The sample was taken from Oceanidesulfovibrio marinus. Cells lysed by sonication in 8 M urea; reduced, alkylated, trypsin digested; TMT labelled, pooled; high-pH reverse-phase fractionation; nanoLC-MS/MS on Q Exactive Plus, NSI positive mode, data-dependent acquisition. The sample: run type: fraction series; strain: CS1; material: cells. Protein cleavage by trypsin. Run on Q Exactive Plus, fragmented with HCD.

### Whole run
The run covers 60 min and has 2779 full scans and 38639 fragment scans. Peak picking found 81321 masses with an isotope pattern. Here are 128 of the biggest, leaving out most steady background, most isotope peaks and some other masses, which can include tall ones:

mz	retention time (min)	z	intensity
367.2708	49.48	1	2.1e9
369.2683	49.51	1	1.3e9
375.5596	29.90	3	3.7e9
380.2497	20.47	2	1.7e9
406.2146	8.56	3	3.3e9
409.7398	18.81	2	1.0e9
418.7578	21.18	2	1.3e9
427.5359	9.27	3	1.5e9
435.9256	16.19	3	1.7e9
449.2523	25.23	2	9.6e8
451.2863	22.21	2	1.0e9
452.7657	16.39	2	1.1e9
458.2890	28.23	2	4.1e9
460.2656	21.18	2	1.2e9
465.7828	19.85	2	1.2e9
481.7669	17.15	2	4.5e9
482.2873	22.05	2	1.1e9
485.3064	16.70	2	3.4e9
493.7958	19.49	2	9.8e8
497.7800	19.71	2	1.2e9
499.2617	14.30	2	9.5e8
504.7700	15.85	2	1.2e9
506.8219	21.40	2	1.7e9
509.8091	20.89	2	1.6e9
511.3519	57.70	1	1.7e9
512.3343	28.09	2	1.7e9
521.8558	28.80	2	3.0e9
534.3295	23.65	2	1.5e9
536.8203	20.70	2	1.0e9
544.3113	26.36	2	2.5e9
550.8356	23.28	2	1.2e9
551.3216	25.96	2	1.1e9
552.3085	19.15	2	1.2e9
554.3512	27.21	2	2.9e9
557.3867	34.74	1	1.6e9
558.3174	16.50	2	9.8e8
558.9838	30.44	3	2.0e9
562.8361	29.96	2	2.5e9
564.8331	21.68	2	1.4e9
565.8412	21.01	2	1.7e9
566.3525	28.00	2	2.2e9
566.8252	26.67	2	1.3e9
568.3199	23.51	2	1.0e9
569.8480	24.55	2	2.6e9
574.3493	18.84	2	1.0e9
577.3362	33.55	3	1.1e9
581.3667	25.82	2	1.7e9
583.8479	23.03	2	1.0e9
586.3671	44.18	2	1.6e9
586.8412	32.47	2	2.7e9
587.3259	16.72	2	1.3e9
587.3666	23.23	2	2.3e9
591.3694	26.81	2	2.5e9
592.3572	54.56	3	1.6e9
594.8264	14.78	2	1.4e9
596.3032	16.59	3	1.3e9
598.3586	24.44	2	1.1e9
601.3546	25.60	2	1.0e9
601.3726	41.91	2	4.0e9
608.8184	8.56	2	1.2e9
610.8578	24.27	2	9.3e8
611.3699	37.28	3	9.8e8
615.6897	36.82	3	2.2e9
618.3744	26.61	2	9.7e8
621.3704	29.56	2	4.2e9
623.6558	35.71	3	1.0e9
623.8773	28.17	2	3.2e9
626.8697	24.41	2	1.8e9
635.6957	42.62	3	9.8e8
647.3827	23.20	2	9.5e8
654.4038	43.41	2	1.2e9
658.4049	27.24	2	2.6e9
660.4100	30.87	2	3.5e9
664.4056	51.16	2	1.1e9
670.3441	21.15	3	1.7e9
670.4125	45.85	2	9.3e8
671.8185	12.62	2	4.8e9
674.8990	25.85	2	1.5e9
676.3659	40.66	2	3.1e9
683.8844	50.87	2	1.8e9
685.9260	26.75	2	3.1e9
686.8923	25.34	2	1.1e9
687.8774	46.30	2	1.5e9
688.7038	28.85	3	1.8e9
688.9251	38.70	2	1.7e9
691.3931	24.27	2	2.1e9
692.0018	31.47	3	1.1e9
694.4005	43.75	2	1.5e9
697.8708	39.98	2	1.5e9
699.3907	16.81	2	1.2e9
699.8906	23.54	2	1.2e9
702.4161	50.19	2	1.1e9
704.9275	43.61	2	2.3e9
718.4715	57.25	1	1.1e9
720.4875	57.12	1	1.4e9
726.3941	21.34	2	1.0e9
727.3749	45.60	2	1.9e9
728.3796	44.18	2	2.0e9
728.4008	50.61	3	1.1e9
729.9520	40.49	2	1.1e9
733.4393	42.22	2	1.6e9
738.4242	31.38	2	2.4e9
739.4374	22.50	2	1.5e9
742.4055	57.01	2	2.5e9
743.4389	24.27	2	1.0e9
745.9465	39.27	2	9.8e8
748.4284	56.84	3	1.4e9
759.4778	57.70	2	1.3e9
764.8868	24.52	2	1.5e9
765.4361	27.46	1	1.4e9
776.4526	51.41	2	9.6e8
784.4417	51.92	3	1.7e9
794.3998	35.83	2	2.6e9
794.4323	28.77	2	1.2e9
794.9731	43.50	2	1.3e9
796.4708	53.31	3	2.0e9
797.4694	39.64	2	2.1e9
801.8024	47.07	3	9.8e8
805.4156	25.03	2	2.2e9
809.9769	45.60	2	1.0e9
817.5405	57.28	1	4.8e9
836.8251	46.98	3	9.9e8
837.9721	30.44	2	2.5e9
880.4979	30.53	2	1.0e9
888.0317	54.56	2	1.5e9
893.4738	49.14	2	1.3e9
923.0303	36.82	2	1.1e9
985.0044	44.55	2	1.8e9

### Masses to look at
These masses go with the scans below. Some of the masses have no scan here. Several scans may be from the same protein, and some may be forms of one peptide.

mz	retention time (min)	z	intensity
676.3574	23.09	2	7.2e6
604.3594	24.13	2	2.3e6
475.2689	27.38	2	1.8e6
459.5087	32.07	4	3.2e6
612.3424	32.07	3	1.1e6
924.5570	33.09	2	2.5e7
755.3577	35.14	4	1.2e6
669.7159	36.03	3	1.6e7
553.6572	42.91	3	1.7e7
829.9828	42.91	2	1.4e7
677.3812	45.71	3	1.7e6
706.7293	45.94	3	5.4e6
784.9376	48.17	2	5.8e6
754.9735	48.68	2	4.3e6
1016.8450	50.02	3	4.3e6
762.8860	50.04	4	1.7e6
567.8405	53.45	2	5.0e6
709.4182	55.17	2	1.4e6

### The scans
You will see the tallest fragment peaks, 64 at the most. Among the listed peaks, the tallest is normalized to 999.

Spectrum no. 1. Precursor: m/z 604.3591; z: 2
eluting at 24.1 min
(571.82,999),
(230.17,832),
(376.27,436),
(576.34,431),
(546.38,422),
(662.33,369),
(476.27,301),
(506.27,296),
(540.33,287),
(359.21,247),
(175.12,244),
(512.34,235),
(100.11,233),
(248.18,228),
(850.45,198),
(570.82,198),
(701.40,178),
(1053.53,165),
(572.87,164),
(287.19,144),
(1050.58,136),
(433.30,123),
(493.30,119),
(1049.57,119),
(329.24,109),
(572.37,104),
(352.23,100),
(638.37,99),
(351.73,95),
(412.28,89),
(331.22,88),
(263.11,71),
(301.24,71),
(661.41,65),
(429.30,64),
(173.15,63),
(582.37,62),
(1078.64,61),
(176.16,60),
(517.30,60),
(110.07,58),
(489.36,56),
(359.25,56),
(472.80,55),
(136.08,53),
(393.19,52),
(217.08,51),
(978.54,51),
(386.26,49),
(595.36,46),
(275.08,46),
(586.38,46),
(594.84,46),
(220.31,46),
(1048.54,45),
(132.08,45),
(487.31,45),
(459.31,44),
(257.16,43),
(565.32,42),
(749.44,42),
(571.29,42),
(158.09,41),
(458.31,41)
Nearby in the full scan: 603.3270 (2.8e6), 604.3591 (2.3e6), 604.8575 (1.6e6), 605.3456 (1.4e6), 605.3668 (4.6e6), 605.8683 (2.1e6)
Fragment ions: 376.27 -> y1; 489.36 -> y2; 546.38 -> y3; 661.41 -> y4; 287.19 -> b1; 662.33 -> b4; 359.25 -> y1-NH3; 136.08 -> immonium Y; 230.17 -> cleaved tag
Plausible peptides:
#1 [TMT6plex]-GPYDGLK[TMT6plex], almost certain, 98%

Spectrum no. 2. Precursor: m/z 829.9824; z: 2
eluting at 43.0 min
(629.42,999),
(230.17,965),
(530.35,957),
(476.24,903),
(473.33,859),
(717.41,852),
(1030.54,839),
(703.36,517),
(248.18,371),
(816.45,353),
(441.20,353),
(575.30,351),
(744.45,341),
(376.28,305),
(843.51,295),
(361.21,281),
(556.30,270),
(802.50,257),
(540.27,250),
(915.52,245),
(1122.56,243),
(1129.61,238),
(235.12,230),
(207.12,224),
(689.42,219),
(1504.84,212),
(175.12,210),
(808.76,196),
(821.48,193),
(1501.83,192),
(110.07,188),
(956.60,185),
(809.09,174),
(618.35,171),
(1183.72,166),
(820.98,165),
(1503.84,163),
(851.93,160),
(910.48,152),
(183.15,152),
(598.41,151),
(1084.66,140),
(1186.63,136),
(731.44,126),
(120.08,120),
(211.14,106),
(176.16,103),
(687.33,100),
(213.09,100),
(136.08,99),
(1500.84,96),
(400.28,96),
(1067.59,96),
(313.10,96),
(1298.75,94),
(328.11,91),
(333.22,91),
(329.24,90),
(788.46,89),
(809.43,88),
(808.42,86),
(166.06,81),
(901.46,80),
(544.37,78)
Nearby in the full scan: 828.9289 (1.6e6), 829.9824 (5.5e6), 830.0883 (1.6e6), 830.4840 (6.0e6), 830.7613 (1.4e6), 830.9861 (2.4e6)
Fragment ions: 376.28 -> y1; 473.33 -> y2; 530.35 -> y3; 629.42 -> y4; 744.45 -> y5; 843.51 -> y6; 956.60 -> y7; 1084.66 -> y8; 1183.72 -> y9; 1298.75 -> y10; 361.21 -> b1; 476.24 -> b2; 575.30 -> b3; 703.36 -> b4; 816.45 -> b5; 915.52 -> b6; 1030.54 -> b7; 1129.61 -> b8; 1186.63 -> b9; 333.22 -> a1; 788.46 -> a5; 230.17 -> cleaved tag
Plausible peptides:
#1 [TMT6plex]-MDVQIVDVGPK[TMT6plex], almost certain, 99%

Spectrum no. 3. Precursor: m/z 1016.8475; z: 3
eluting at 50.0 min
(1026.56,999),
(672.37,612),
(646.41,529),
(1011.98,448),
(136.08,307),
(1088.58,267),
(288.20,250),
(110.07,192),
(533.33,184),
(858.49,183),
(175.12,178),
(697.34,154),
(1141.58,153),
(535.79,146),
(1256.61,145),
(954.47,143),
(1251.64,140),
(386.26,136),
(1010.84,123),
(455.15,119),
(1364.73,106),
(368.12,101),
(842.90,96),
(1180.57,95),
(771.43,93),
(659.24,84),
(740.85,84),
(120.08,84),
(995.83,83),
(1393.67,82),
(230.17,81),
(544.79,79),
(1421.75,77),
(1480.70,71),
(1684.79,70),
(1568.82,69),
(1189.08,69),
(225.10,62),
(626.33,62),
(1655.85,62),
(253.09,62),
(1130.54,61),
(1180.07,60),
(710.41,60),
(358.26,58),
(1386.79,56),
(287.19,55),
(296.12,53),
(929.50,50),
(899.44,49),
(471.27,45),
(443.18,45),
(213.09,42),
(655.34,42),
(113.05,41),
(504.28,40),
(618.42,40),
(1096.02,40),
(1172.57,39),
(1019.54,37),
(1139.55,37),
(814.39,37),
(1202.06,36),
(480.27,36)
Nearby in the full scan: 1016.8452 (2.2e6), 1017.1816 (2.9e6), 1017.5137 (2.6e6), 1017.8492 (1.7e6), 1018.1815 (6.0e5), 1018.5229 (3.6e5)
Fragment ions: 175.12 -> y1; 288.20 -> y2; 504.28 -> y4; 672.37 -> y6; 771.43 -> y7; 929.50 -> y9; 1026.56 -> y10; 1141.58 -> y11; 1256.61 -> y12; 1393.67 -> y13; 697.34 -> y13 2+; 1480.70 -> y14; 740.85 -> y14 2+; 814.39 -> y15 2+; 1684.79 -> y16; 842.90 -> y16 2+; 899.44 -> y17 2+; 1096.02 -> y20 2+; 1202.06 -> y22 2+; 287.19 -> b1; 386.26 -> b2; 533.33 -> b3; 646.41 -> b4; 858.49 -> b6; 1088.58 -> b8; 1251.64 -> b9; 1364.73 -> b10; 1421.75 -> b11; 1568.82 -> b12; 1655.85 -> b13; 954.47 -> b15 2+; 1011.98 -> b16 2+; 1139.55 -> b19 2+; 1189.08 -> b20 2+; 655.34 -> y6-NH3; 1130.54 -> b19-H2O 2+; 1180.07 -> b20-H2O 2+; 358.26 -> a2; 618.42 -> a4; 1010.84 -> precursor-H2O 3+; 213.09 -> internal PD; 225.10 -> internal SH; 253.09 -> internal HD; 368.12 -> internal HDD; 443.18 -> internal PDTE; 455.15 -> internal SHDD; 110.07 -> immonium H; 120.08 -> immonium F; 136.08 -> immonium Y; 230.17 -> cleaved tag; 1180.57 -> b20-H2O 2+ isotope
Plausible peptides:
#1 [TMT6plex]-GVFLPDTEYLGFSHDDPGTVPASELR, almost certain, 99%

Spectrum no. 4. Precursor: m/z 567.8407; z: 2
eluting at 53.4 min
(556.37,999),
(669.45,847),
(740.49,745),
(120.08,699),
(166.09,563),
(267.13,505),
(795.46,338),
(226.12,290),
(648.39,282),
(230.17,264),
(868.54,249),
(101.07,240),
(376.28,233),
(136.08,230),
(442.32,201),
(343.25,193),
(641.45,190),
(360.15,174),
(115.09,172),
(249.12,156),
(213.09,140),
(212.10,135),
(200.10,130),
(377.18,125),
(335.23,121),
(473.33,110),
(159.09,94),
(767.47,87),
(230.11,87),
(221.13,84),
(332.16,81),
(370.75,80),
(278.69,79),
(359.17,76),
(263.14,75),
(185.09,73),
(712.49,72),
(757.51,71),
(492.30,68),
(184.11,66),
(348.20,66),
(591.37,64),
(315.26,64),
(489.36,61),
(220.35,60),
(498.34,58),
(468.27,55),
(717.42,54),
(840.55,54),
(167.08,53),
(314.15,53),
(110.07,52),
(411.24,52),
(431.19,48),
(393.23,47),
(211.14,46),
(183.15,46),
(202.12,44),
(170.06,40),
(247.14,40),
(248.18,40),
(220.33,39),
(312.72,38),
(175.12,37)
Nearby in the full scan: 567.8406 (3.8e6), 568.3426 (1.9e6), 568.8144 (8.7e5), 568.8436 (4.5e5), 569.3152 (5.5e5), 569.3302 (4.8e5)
Fragment ions: 166.09 -> y1; 267.13 -> y2; 343.25 -> b1; 442.32 -> b2; 556.37 -> b3; 669.45 -> b4; 740.49 -> b5; 868.54 -> b6; 249.12 -> y2-H2O; 377.18 -> y3-H2O; 315.26 -> a1; 641.45 -> a4; 712.49 -> a5; 840.55 -> a6; 200.10 -> internal AQ; 202.12 -> internal QT-CO; 212.10 -> internal QT-H2O; 230.11 -> internal QT; 101.07 -> immonium Q; 120.08 -> immonium F; 230.17 -> cleaved tag
Plausible peptides:
#1 [TMT6plex]-LVNLAQTF, almost certain, 99%

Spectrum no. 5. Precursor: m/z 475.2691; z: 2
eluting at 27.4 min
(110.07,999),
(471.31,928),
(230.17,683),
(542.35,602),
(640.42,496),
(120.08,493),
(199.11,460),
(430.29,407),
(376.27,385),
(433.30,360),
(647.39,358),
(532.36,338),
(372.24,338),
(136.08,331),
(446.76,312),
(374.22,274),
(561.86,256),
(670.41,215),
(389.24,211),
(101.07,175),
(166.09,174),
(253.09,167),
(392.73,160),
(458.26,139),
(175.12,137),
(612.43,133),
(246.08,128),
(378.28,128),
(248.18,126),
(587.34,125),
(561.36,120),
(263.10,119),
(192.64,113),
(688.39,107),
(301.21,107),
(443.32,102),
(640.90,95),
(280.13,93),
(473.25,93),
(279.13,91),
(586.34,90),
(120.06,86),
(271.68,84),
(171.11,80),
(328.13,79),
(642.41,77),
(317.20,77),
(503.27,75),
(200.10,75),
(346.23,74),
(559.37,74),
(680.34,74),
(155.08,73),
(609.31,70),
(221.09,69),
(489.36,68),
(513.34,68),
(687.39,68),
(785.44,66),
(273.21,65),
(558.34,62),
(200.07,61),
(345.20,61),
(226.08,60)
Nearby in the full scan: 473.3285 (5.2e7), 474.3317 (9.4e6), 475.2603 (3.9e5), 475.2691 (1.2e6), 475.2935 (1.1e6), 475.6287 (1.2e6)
Fragment ions: 166.09 -> y1; 280.13 -> y2; 301.21 -> b1; 372.24 -> b2; 471.31 -> b3; 542.35 -> b4; 670.41 -> b5; 263.10 -> y2-NH3; 273.21 -> a1; 443.32 -> a3; 642.41 -> a5; 101.07 -> immonium Q; 120.08 -> immonium F; 230.17 -> cleaved tag
Plausible peptides:
#1 [TMT6plex]-AAVAQNF, almost certain, 98%

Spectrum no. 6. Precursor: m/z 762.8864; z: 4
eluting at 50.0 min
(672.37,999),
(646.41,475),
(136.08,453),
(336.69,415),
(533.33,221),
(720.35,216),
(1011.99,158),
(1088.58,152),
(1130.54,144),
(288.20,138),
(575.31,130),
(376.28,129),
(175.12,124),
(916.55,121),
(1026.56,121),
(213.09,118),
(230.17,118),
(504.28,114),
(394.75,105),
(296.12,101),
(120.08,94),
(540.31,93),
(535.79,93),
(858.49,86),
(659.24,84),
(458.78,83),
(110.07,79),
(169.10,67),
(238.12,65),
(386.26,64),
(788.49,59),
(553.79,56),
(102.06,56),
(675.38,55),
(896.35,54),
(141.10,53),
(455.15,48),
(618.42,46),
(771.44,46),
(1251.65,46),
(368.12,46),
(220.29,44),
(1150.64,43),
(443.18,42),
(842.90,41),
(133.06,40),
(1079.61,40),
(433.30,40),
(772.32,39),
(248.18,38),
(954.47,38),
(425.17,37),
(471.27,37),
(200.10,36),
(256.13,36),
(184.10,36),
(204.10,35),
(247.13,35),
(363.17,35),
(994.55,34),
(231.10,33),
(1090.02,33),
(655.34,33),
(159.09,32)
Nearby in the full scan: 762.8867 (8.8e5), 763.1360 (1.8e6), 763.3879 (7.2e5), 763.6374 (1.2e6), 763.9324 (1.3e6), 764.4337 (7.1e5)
The same neutral mass as scan 3, in a different charge state and at about the same time. The peaks in common include scan 3's b16 2+, y1, y2, y4, y6, y7, y10 and y16 2+.
Fragment ions: 175.12 -> y1; 288.20 -> y2; 504.28 -> y4; 575.31 -> y5; 672.37 -> y6; 336.69 -> y6 2+; 771.44 -> y7; 1026.56 -> y10; 842.90 -> y16 2+; 386.26 -> b2; 533.33 -> b3; 646.41 -> b4; 858.49 -> b6; 1088.58 -> b8; 1251.65 -> b9; 954.47 -> b15 2+; 1011.99 -> b16 2+; 655.34 -> y6-NH3; 1130.54 -> b19-H2O 2+; 618.42 -> a4; 141.10 -> internal PA-CO; 169.10 -> internal PA; 213.09 -> internal PD; 231.10 -> internal TE; 238.12 -> internal PGT-H2O; 256.13 -> internal PGT; 368.12 -> internal HDD; 443.18 -> internal PDTE; 455.15 -> internal SHDD; 102.06 -> immonium E; 110.07 -> immonium H; 120.08 -> immonium F; 136.08 -> immonium Y; 230.17 -> cleaved tag
Plausible peptides:
#1 [TMT6plex]-GVFLPDTEYLGFSHDDPGTVPASELR, almost certain, 99%

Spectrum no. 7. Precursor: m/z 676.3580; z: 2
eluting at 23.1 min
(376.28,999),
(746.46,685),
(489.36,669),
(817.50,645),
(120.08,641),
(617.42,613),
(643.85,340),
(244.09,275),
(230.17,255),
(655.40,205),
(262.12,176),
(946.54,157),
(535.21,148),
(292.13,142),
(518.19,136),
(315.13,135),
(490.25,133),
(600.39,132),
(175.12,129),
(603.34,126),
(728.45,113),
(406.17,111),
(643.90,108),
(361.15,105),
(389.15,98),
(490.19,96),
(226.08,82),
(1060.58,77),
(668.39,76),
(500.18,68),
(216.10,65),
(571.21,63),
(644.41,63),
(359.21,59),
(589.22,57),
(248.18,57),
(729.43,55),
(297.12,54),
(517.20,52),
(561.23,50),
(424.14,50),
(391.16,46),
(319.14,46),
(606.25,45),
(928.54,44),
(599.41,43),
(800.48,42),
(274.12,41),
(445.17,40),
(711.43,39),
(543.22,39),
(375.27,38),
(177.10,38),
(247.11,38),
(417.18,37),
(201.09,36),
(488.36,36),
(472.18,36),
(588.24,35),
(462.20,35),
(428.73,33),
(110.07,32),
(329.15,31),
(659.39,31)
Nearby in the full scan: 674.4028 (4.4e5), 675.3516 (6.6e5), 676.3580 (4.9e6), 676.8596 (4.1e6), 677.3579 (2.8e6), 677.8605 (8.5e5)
Fragment ions: 376.28 -> y1; 489.36 -> y2; 617.42 -> y3; 746.46 -> y4; 817.50 -> y5; 946.54 -> y6; 1060.58 -> y7; 292.13 -> b3; 406.17 -> b4; 535.21 -> b5; 606.25 -> b6; 599.41 -> y3-H2O; 600.39 -> y3-NH3; 728.45 -> y4-H2O; 729.43 -> y4-NH3; 800.48 -> y5-NH3; 928.54 -> y6-H2O; 274.12 -> b3-H2O; 389.15 -> b4-NH3; 517.20 -> b5-H2O; 518.19 -> b5-NH3; 588.24 -> b6-H2O; 589.22 -> b6-NH3; 201.09 -> internal EA; 216.10 -> internal NE-CO; 226.08 -> internal NE-H2O; 244.09 -> internal NE; 262.12 -> internal FN; 297.12 -> internal NEA-H2O; 315.13 -> internal NEA; 319.14 -> internal GFN; 329.15 -> internal AEQ; 391.16 -> internal FNE; 462.20 -> internal FNEA; 120.08 -> immonium F; 230.17 -> cleaved tag
Plausible peptides:
#1 SGFNEAEQLK[TMT6plex], almost certain, 99%

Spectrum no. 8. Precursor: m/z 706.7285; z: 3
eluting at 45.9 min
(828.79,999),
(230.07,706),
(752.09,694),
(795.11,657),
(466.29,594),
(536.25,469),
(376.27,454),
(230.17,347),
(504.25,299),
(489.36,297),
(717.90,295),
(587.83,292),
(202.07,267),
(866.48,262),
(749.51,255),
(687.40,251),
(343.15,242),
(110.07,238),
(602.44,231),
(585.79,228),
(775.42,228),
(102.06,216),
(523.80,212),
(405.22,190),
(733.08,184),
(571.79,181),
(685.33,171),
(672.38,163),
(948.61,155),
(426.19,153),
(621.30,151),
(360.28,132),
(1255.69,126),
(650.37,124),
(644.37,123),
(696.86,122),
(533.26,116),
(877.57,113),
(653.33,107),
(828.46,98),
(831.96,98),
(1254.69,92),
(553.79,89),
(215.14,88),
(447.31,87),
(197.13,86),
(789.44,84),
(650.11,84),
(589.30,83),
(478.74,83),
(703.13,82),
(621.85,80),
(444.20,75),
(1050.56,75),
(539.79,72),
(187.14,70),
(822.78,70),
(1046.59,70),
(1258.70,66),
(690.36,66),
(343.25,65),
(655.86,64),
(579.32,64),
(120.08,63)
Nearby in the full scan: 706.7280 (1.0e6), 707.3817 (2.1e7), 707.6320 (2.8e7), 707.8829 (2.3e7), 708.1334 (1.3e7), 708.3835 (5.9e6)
Fragment ions: 376.27 -> y1; 489.36 -> y2; 602.44 -> y3; 749.51 -> y4; 877.57 -> y5; 948.61 -> y6; 672.38 -> b4; 405.22 -> b5 2+; 478.74 -> b6 2+; 536.25 -> b7 2+; 585.79 -> b8 2+; 621.30 -> b9 2+; 685.33 -> b10 2+; 102.06 -> immonium E; 110.07 -> immonium H; 120.08 -> immonium F; 230.17 -> cleaved tag
Plausible peptides:
#1 [TMT6plex]-EELAHM[Oxidation]DVAQFLLK[TMT6plex], almost certain, 99%

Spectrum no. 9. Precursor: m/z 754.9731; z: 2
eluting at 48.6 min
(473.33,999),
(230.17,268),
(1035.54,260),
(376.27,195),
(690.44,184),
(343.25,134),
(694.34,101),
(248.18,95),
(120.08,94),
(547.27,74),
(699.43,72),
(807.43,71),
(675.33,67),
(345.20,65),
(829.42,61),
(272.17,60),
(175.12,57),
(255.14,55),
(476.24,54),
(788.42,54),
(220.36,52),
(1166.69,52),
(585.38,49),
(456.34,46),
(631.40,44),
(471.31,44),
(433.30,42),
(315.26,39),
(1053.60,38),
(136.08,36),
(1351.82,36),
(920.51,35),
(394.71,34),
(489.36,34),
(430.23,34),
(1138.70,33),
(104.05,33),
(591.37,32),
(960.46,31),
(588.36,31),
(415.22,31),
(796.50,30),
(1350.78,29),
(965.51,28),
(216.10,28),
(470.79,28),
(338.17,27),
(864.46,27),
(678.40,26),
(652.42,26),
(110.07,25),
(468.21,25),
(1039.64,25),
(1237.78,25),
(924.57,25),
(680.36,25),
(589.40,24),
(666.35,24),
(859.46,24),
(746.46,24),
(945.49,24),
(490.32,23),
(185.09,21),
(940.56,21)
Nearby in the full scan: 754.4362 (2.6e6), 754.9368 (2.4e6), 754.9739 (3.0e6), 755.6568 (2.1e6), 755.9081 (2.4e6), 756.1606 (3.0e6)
Fragment ions: 175.12 -> y1; 272.17 -> y2; 796.50 -> y8; 924.57 -> y9; 1053.60 -> y10; 1166.69 -> y11; 343.25 -> b1; 456.34 -> b2; 585.38 -> b3; 940.56 -> b7; 1039.64 -> b8; 1138.70 -> b9; 1237.78 -> b10; 255.14 -> y2-NH3; 315.26 -> a1; 746.46 -> precursor-NH3 2+; 230.17 -> cleaved tag
Plausible peptides:
#1 [TMT6plex]-LLEQGLGVVVPR, almost certain, 99%

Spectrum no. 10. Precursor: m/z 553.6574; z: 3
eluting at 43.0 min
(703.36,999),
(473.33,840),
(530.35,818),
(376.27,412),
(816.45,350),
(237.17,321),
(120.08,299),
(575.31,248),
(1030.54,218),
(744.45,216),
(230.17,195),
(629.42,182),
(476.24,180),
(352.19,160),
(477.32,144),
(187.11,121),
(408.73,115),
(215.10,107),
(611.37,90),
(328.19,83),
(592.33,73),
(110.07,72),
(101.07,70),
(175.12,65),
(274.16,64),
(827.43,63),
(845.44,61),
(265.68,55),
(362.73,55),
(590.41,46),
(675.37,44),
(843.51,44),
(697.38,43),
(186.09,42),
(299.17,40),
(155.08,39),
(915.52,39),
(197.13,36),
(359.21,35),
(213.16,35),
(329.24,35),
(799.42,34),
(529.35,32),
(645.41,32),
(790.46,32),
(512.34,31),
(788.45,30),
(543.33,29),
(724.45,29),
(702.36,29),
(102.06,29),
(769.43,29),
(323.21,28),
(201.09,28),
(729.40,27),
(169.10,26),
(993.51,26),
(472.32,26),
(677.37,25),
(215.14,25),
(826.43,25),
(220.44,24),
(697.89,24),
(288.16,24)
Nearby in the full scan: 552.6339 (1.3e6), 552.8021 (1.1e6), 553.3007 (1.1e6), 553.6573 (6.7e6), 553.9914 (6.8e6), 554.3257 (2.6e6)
Same neutral mass as scan 2, in a different charge state and at about the same time. The peaks in common include that scan's b6, b7, y1, y2, y3, y4, y5 and y6.
Fragment ions: 376.27 -> y1; 473.33 -> y2; 237.17 -> y2 2+; 530.35 -> y3; 265.68 -> y3 2+; 629.42 -> y4; 744.45 -> y5; 843.51 -> y6; 476.24 -> b2; 575.31 -> b3; 703.36 -> b4; 816.45 -> b5; 915.52 -> b6; 1030.54 -> b7; 512.34 -> y3-H2O; 799.42 -> b5-NH3; 675.37 -> a4; 788.45 -> a5; 155.08 -> internal GP; 187.11 -> internal DV-CO; 213.16 -> internal IV; 215.10 -> internal DV; 328.19 -> internal IVD; 101.07 -> immonium Q; 230.17 -> cleaved tag
Plausible peptides:
#1 [TMT6plex]-MDVQIVDVGPK[TMT6plex], almost certain, 99%

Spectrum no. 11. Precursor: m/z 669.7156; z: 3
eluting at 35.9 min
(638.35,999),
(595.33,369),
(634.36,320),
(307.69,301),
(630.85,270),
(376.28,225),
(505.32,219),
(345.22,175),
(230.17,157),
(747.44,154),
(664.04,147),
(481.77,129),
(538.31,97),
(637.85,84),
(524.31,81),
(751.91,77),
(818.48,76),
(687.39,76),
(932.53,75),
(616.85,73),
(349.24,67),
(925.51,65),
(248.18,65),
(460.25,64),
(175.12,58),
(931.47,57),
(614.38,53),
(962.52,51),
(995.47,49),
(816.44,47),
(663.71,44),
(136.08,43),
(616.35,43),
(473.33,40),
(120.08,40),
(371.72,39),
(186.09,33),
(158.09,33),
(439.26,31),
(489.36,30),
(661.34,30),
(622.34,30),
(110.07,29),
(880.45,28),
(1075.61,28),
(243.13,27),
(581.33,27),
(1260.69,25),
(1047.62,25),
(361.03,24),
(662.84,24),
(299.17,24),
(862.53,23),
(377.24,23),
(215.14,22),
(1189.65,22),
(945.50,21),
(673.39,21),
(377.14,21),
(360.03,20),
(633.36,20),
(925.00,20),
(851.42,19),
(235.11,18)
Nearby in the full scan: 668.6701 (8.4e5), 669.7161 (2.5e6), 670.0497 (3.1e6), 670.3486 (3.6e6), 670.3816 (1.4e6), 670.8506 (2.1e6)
Fragment ions: 376.28 -> y1; 505.32 -> y2; 634.36 -> y3; 747.44 -> y4; 818.48 -> y5; 932.53 -> y6; 614.38 -> b3; 307.69 -> b3 2+; 371.72 -> b4 2+; 962.52 -> b6; 481.77 -> b6 2+; 1075.61 -> b7; 538.31 -> b7 2+; 1189.65 -> b8; 595.33 -> b8 2+; 1260.69 -> b9; 630.85 -> b9 2+; 687.39 -> b10 2+; 751.91 -> b11 2+; 816.44 -> b12 2+; 616.35 -> y3-H2O; 945.50 -> b6-NH3; 622.34 -> b9-NH3 2+; 1047.62 -> a7; 663.71 -> precursor-H2O 3+; 664.04 -> precursor-NH3 3+; 158.09 -> internal NA-CO; 186.09 -> internal NA; 215.14 -> internal LE-CO; 243.13 -> internal LE; 299.17 -> internal INA; 136.08 -> immonium Y; 230.17 -> cleaved tag
Plausible peptides:
#1 [TMT6plex]-RLDQYGINALEEK[TMT6plex], almost certain, 99%

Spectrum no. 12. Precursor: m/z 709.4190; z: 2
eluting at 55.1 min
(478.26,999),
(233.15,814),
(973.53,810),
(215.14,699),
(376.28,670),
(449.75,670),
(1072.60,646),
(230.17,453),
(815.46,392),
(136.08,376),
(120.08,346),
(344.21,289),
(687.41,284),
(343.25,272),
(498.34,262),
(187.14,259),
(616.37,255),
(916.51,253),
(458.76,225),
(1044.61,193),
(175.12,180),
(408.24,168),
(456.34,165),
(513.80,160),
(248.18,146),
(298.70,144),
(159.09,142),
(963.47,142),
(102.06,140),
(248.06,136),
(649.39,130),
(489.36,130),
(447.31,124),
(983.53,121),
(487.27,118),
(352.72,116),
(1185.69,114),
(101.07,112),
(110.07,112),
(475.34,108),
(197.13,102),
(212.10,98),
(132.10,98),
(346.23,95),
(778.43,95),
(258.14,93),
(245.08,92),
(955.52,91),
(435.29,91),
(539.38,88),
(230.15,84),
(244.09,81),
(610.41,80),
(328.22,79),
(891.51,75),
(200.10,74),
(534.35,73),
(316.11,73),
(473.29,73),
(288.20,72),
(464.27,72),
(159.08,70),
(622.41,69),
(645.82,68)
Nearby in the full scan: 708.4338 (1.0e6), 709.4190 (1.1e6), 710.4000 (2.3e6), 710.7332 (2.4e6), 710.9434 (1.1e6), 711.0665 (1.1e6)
Fragment ions: 132.10 -> y1; 233.15 -> y2; 346.23 -> y3; 343.25 -> b1; 456.34 -> b2; 616.37 -> b3; 687.41 -> b4; 815.46 -> b5; 916.51 -> b6; 973.53 -> b7; 1072.60 -> b8; 1185.69 -> b9; 215.14 -> y2-H2O; 328.22 -> y3-H2O; 955.52 -> b7-H2O; 1044.61 -> a8; 258.14 -> internal TGV; 101.07 -> immonium Q; 230.17 -> cleaved tag
Plausible peptides:
#1 [TMT6plex]-ILC[Carbamidomethyl]AQTGVITL, almost certain, 99%

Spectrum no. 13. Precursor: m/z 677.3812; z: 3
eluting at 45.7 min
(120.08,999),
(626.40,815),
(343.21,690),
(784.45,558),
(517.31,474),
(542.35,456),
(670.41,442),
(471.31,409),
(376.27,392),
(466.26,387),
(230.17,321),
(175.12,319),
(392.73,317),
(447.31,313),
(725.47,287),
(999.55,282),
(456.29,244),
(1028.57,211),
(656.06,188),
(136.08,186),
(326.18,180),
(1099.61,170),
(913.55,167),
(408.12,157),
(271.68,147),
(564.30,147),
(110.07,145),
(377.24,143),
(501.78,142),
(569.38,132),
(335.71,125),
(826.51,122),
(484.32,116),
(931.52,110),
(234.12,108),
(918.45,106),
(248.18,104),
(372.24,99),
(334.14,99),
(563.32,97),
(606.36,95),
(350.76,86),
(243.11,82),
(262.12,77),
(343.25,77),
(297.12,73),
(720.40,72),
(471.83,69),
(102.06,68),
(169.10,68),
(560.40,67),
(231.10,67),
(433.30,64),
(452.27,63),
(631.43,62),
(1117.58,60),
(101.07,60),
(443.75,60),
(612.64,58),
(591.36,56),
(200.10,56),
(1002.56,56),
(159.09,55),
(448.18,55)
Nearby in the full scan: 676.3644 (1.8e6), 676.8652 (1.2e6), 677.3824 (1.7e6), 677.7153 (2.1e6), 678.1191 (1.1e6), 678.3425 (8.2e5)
Compared with scan 5, the neutral mass is about 1080.60 Da heavier. The peaks in common include that scan's b2, b3, b4 and b5.
Fragment ions: 175.12 -> y1; 343.21 -> y3; 456.29 -> y4; 569.38 -> y5; 626.40 -> y6; 725.47 -> y7; 826.51 -> y8; 913.55 -> y9; 1028.57 -> y10; 1099.61 -> y11; 372.24 -> b2; 471.31 -> b3; 542.35 -> b4; 670.41 -> b5; 784.45 -> b6; 931.52 -> b7; 1002.56 -> b8; 1117.58 -> b9; 326.18 -> y3-NH3; 169.10 -> internal PA; 200.10 -> internal AQ; 234.12 -> internal NF-CO; 243.11 -> internal QN; 262.12 -> internal NF; 334.14 -> internal FAN[Deamidated]; 448.18 -> internal NFAN[Deamidated]; 101.07 -> immonium Q; 120.08 -> immonium F; 230.17 -> cleaved tag
Plausible peptides:
#1 [TMT6plex]-AAVAQNFAN[Deamidated]STVGLIPAR, almost certain, 99%

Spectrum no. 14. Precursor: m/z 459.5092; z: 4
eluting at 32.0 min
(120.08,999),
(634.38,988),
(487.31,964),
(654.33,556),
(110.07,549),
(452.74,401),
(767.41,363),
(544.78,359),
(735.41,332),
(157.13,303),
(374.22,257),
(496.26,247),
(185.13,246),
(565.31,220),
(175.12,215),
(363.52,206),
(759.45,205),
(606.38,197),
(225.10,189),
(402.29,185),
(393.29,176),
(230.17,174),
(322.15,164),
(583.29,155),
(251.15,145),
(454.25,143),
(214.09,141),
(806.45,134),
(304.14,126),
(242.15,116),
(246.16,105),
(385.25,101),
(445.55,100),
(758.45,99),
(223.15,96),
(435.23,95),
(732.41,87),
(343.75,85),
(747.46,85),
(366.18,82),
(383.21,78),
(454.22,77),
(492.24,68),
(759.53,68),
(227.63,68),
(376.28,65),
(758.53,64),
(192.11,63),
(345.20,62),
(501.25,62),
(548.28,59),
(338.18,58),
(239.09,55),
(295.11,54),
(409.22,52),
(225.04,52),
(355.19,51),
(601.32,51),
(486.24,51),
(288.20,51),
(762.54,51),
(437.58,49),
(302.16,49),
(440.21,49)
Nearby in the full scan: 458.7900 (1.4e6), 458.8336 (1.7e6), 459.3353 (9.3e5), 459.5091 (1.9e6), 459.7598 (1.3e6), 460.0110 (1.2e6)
Fragment ions: 175.12 -> y1; 246.16 -> y2; 383.21 -> y3; 192.11 -> y3 2+; 454.25 -> y4; 227.63 -> y4 2+; 583.29 -> y5; 654.33 -> y6; 767.41 -> y7; 452.74 -> y8 2+; 302.16 -> y8 3+; 496.26 -> y9 2+; 544.78 -> y10 2+; 363.52 -> y10 3+; 601.32 -> y11 2+; 374.22 -> b2; 487.31 -> b3; 634.38 -> b4; 747.46 -> b5; 606.38 -> a4; 157.13 -> internal LA-CO; 185.13 -> internal LA; 223.15 -> internal HL-CO; 225.10 -> internal SH; 251.15 -> internal HL; 304.14 -> internal PSH-H2O; 322.15 -> internal PSH; 338.18 -> internal SHL; 409.22 -> internal SHLA; 435.23 -> internal LPSH; 110.07 -> immonium H; 120.08 -> immonium F; 230.17 -> cleaved tag
Plausible peptides:
#1 [TMT6plex]-GSLFLPSHLAEAHAR, almost certain, 99%

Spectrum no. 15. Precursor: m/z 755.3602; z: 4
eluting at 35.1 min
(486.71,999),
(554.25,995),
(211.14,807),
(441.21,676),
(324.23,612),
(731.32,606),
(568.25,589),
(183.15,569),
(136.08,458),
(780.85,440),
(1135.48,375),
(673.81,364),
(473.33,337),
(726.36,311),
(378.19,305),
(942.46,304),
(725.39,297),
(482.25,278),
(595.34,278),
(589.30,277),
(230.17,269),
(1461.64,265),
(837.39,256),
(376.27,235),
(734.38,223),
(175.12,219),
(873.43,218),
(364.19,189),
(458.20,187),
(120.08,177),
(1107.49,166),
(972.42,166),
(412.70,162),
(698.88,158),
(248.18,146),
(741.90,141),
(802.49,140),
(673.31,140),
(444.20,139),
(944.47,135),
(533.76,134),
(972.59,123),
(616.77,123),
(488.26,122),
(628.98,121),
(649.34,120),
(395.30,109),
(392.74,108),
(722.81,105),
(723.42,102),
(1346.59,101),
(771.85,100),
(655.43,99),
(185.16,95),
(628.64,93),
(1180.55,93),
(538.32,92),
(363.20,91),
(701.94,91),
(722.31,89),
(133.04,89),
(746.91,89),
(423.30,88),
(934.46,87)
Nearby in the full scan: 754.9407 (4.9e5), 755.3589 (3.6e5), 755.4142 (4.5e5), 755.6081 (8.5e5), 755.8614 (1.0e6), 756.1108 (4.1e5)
Fragment ions: 175.12 -> y1; 488.26 -> y4; 589.30 -> y5; 726.36 -> y6; 873.43 -> y7; 944.47 -> y8; 1346.59 -> y12; 673.81 -> y12 2+; 1461.64 -> y13; 731.32 -> y13 2+; 780.85 -> y14 2+; 837.39 -> y15 2+; 942.46 -> y17 2+; 628.64 -> y17 3+; 482.25 -> b2; 595.34 -> b3; 378.19 -> b4 2+; 458.20 -> b5 2+; 972.42 -> b6; 486.71 -> b6 2+; 1135.48 -> b7; 568.25 -> b7 2+; 616.77 -> b8 2+; 673.31 -> b9 2+; 722.31 -> y13-H2O 2+; 722.81 -> y13-NH3 2+; 771.85 -> y14-H2O 2+; 1107.49 -> a7; 183.15 -> internal PL-CO; 211.14 -> internal PL; 324.23 -> internal PLL; 423.30 -> internal PLLV; 538.32 -> internal PLLVN[Deamidated]; 120.08 -> immonium F; 133.04 -> immonium C(cam); 136.08 -> immonium Y; 230.17 -> cleaved tag; 628.98 -> y17 3+ isotope
Plausible peptides:
#1 [TMT6plex]-DHLC[Carbamidomethyl]C[Carbamidomethyl]GYPLLVN[Deamidated]GSEEAFHTNQAR, almost certain, 99%

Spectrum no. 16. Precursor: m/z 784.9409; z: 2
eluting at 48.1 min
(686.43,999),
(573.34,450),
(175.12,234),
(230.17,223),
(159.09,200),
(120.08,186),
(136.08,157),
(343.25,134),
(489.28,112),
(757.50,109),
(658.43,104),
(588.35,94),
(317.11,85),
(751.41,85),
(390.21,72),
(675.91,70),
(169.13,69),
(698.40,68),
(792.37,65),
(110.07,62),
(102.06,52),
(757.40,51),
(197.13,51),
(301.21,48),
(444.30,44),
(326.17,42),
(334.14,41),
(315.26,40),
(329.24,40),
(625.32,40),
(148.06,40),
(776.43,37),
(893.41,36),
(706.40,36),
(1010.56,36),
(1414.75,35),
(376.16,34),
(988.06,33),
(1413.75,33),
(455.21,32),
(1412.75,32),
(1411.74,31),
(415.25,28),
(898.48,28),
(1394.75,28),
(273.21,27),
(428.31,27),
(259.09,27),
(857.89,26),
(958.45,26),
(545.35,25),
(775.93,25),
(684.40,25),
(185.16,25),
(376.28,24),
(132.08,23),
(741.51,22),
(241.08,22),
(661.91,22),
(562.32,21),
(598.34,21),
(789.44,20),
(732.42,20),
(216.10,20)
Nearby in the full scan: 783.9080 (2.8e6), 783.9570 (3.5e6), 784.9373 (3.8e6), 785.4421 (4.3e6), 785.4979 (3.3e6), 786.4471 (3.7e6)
Fragment ions: 175.12 -> y1; 301.21 -> b1; 415.25 -> b2; 562.32 -> b3; 732.42 -> b5; 789.44 -> b6; 1394.75 -> b11; 273.21 -> a1; 775.93 -> precursor-H2O 2+; 776.43 -> precursor-NH3 2+; 120.08 -> immonium F; 136.08 -> immonium Y; 230.17 -> cleaved tag
Plausible peptides:
#1 [TMT6plex]-ANFGLGLTYLDR, highly likely, 90%

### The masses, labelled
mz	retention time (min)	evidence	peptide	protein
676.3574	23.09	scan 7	SGFNEAEQLK[TMT6plex]	Tetratricopeptide repeat protein (A0ABX6NEQ6)
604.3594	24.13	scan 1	[TMT6plex]-GPYDGLK[TMT6plex]	GyrI-like domain-containing protein (A0ABX6NKB6)
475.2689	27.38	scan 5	[TMT6plex]-AAVAQNF	FAD-binding oxidoreductase (A0ABX6NJS6)
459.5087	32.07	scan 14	[TMT6plex]-GSLFLPSHLAEAHAR	FAD-binding oxidoreductase (A0ABX6NJS6)
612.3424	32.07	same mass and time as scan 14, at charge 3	[TMT6plex]-GSLFLPSHLAEAHAR	FAD-binding oxidoreductase (A0ABX6NJS6)
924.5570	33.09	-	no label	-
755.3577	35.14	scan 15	[TMT6plex]-DHLC[Carbamidomethyl]C[Carbamidomethyl]GYPLLVN[Deamidated]GSEEAFHTNQAR	FAD-binding oxidoreductase (A0ABX6NJS6)
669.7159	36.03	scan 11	[TMT6plex]-RLDQYGINALEEK[TMT6plex]	Plasma-membrane proton-efflux P-type ATPase (A0ABX6NEG7)
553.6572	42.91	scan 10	[TMT6plex]-MDVQIVDVGPK[TMT6plex]	GyrI-like domain-containing protein (A0ABX6NKB6)
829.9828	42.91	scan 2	[TMT6plex]-MDVQIVDVGPK[TMT6plex]	GyrI-like domain-containing protein (A0ABX6NKB6)
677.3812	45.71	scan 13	[TMT6plex]-AAVAQNFAN[Deamidated]STVGLIPAR	FAD-binding oxidoreductase (A0ABX6NJS6)
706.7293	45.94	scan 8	[TMT6plex]-EELAHM[Oxidation]DVAQFLLK[TMT6plex]	FAD-binding oxidoreductase (A0ABX6NJS6)
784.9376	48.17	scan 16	[TMT6plex]-ANFGLGLTYLDR	Tetratricopeptide repeat protein (A0ABX6NEQ6)
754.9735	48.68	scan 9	[TMT6plex]-LLEQGLGVVVPR	FAD-binding oxidoreductase (A0ABX6NJS6)
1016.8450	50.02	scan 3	[TMT6plex]-GVFLPDTEYLGFSHDDPGTVPASELR	GyrI-like domain-containing protein (A0ABX6NKB6)
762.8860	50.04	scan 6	[TMT6plex]-GVFLPDTEYLGFSHDDPGTVPASELR	GyrI-like domain-containing protein (A0ABX6NKB6)
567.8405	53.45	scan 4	[TMT6plex]-LVNLAQTF	Tetratricopeptide repeat protein (A0ABX6NEQ6)
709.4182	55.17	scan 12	[TMT6plex]-ILC[Carbamidomethyl]AQTGVITL	FAD-binding oxidoreductase (A0ABX6NJS6)

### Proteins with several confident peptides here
- Scans 1, 2, 3, 6 and 10: 3 peptides of GyrI-like domain-containing protein (E8L03_16795, A0ABX6NKB6). These scans cover residues 1-11, 40-65 and 99-105 of its 153 residues.
- Scans 4, 7 and 16: 3 peptides of Tetratricopeptide repeat protein (E8L03_09175, A0ABX6NEQ6). These scans cover residues 128-139, 152-159 and 229-238 of its 249 residues.
- Scans 5, 8, 9, 12, 13, 14 and 15: 7 peptides of FAD-binding oxidoreductase (E8L03_19270, A0ABX6NJS6). These scans cover residues 204-214, 850-867, 897-911, 951-986 and 1030-1043 of its 1214 residues.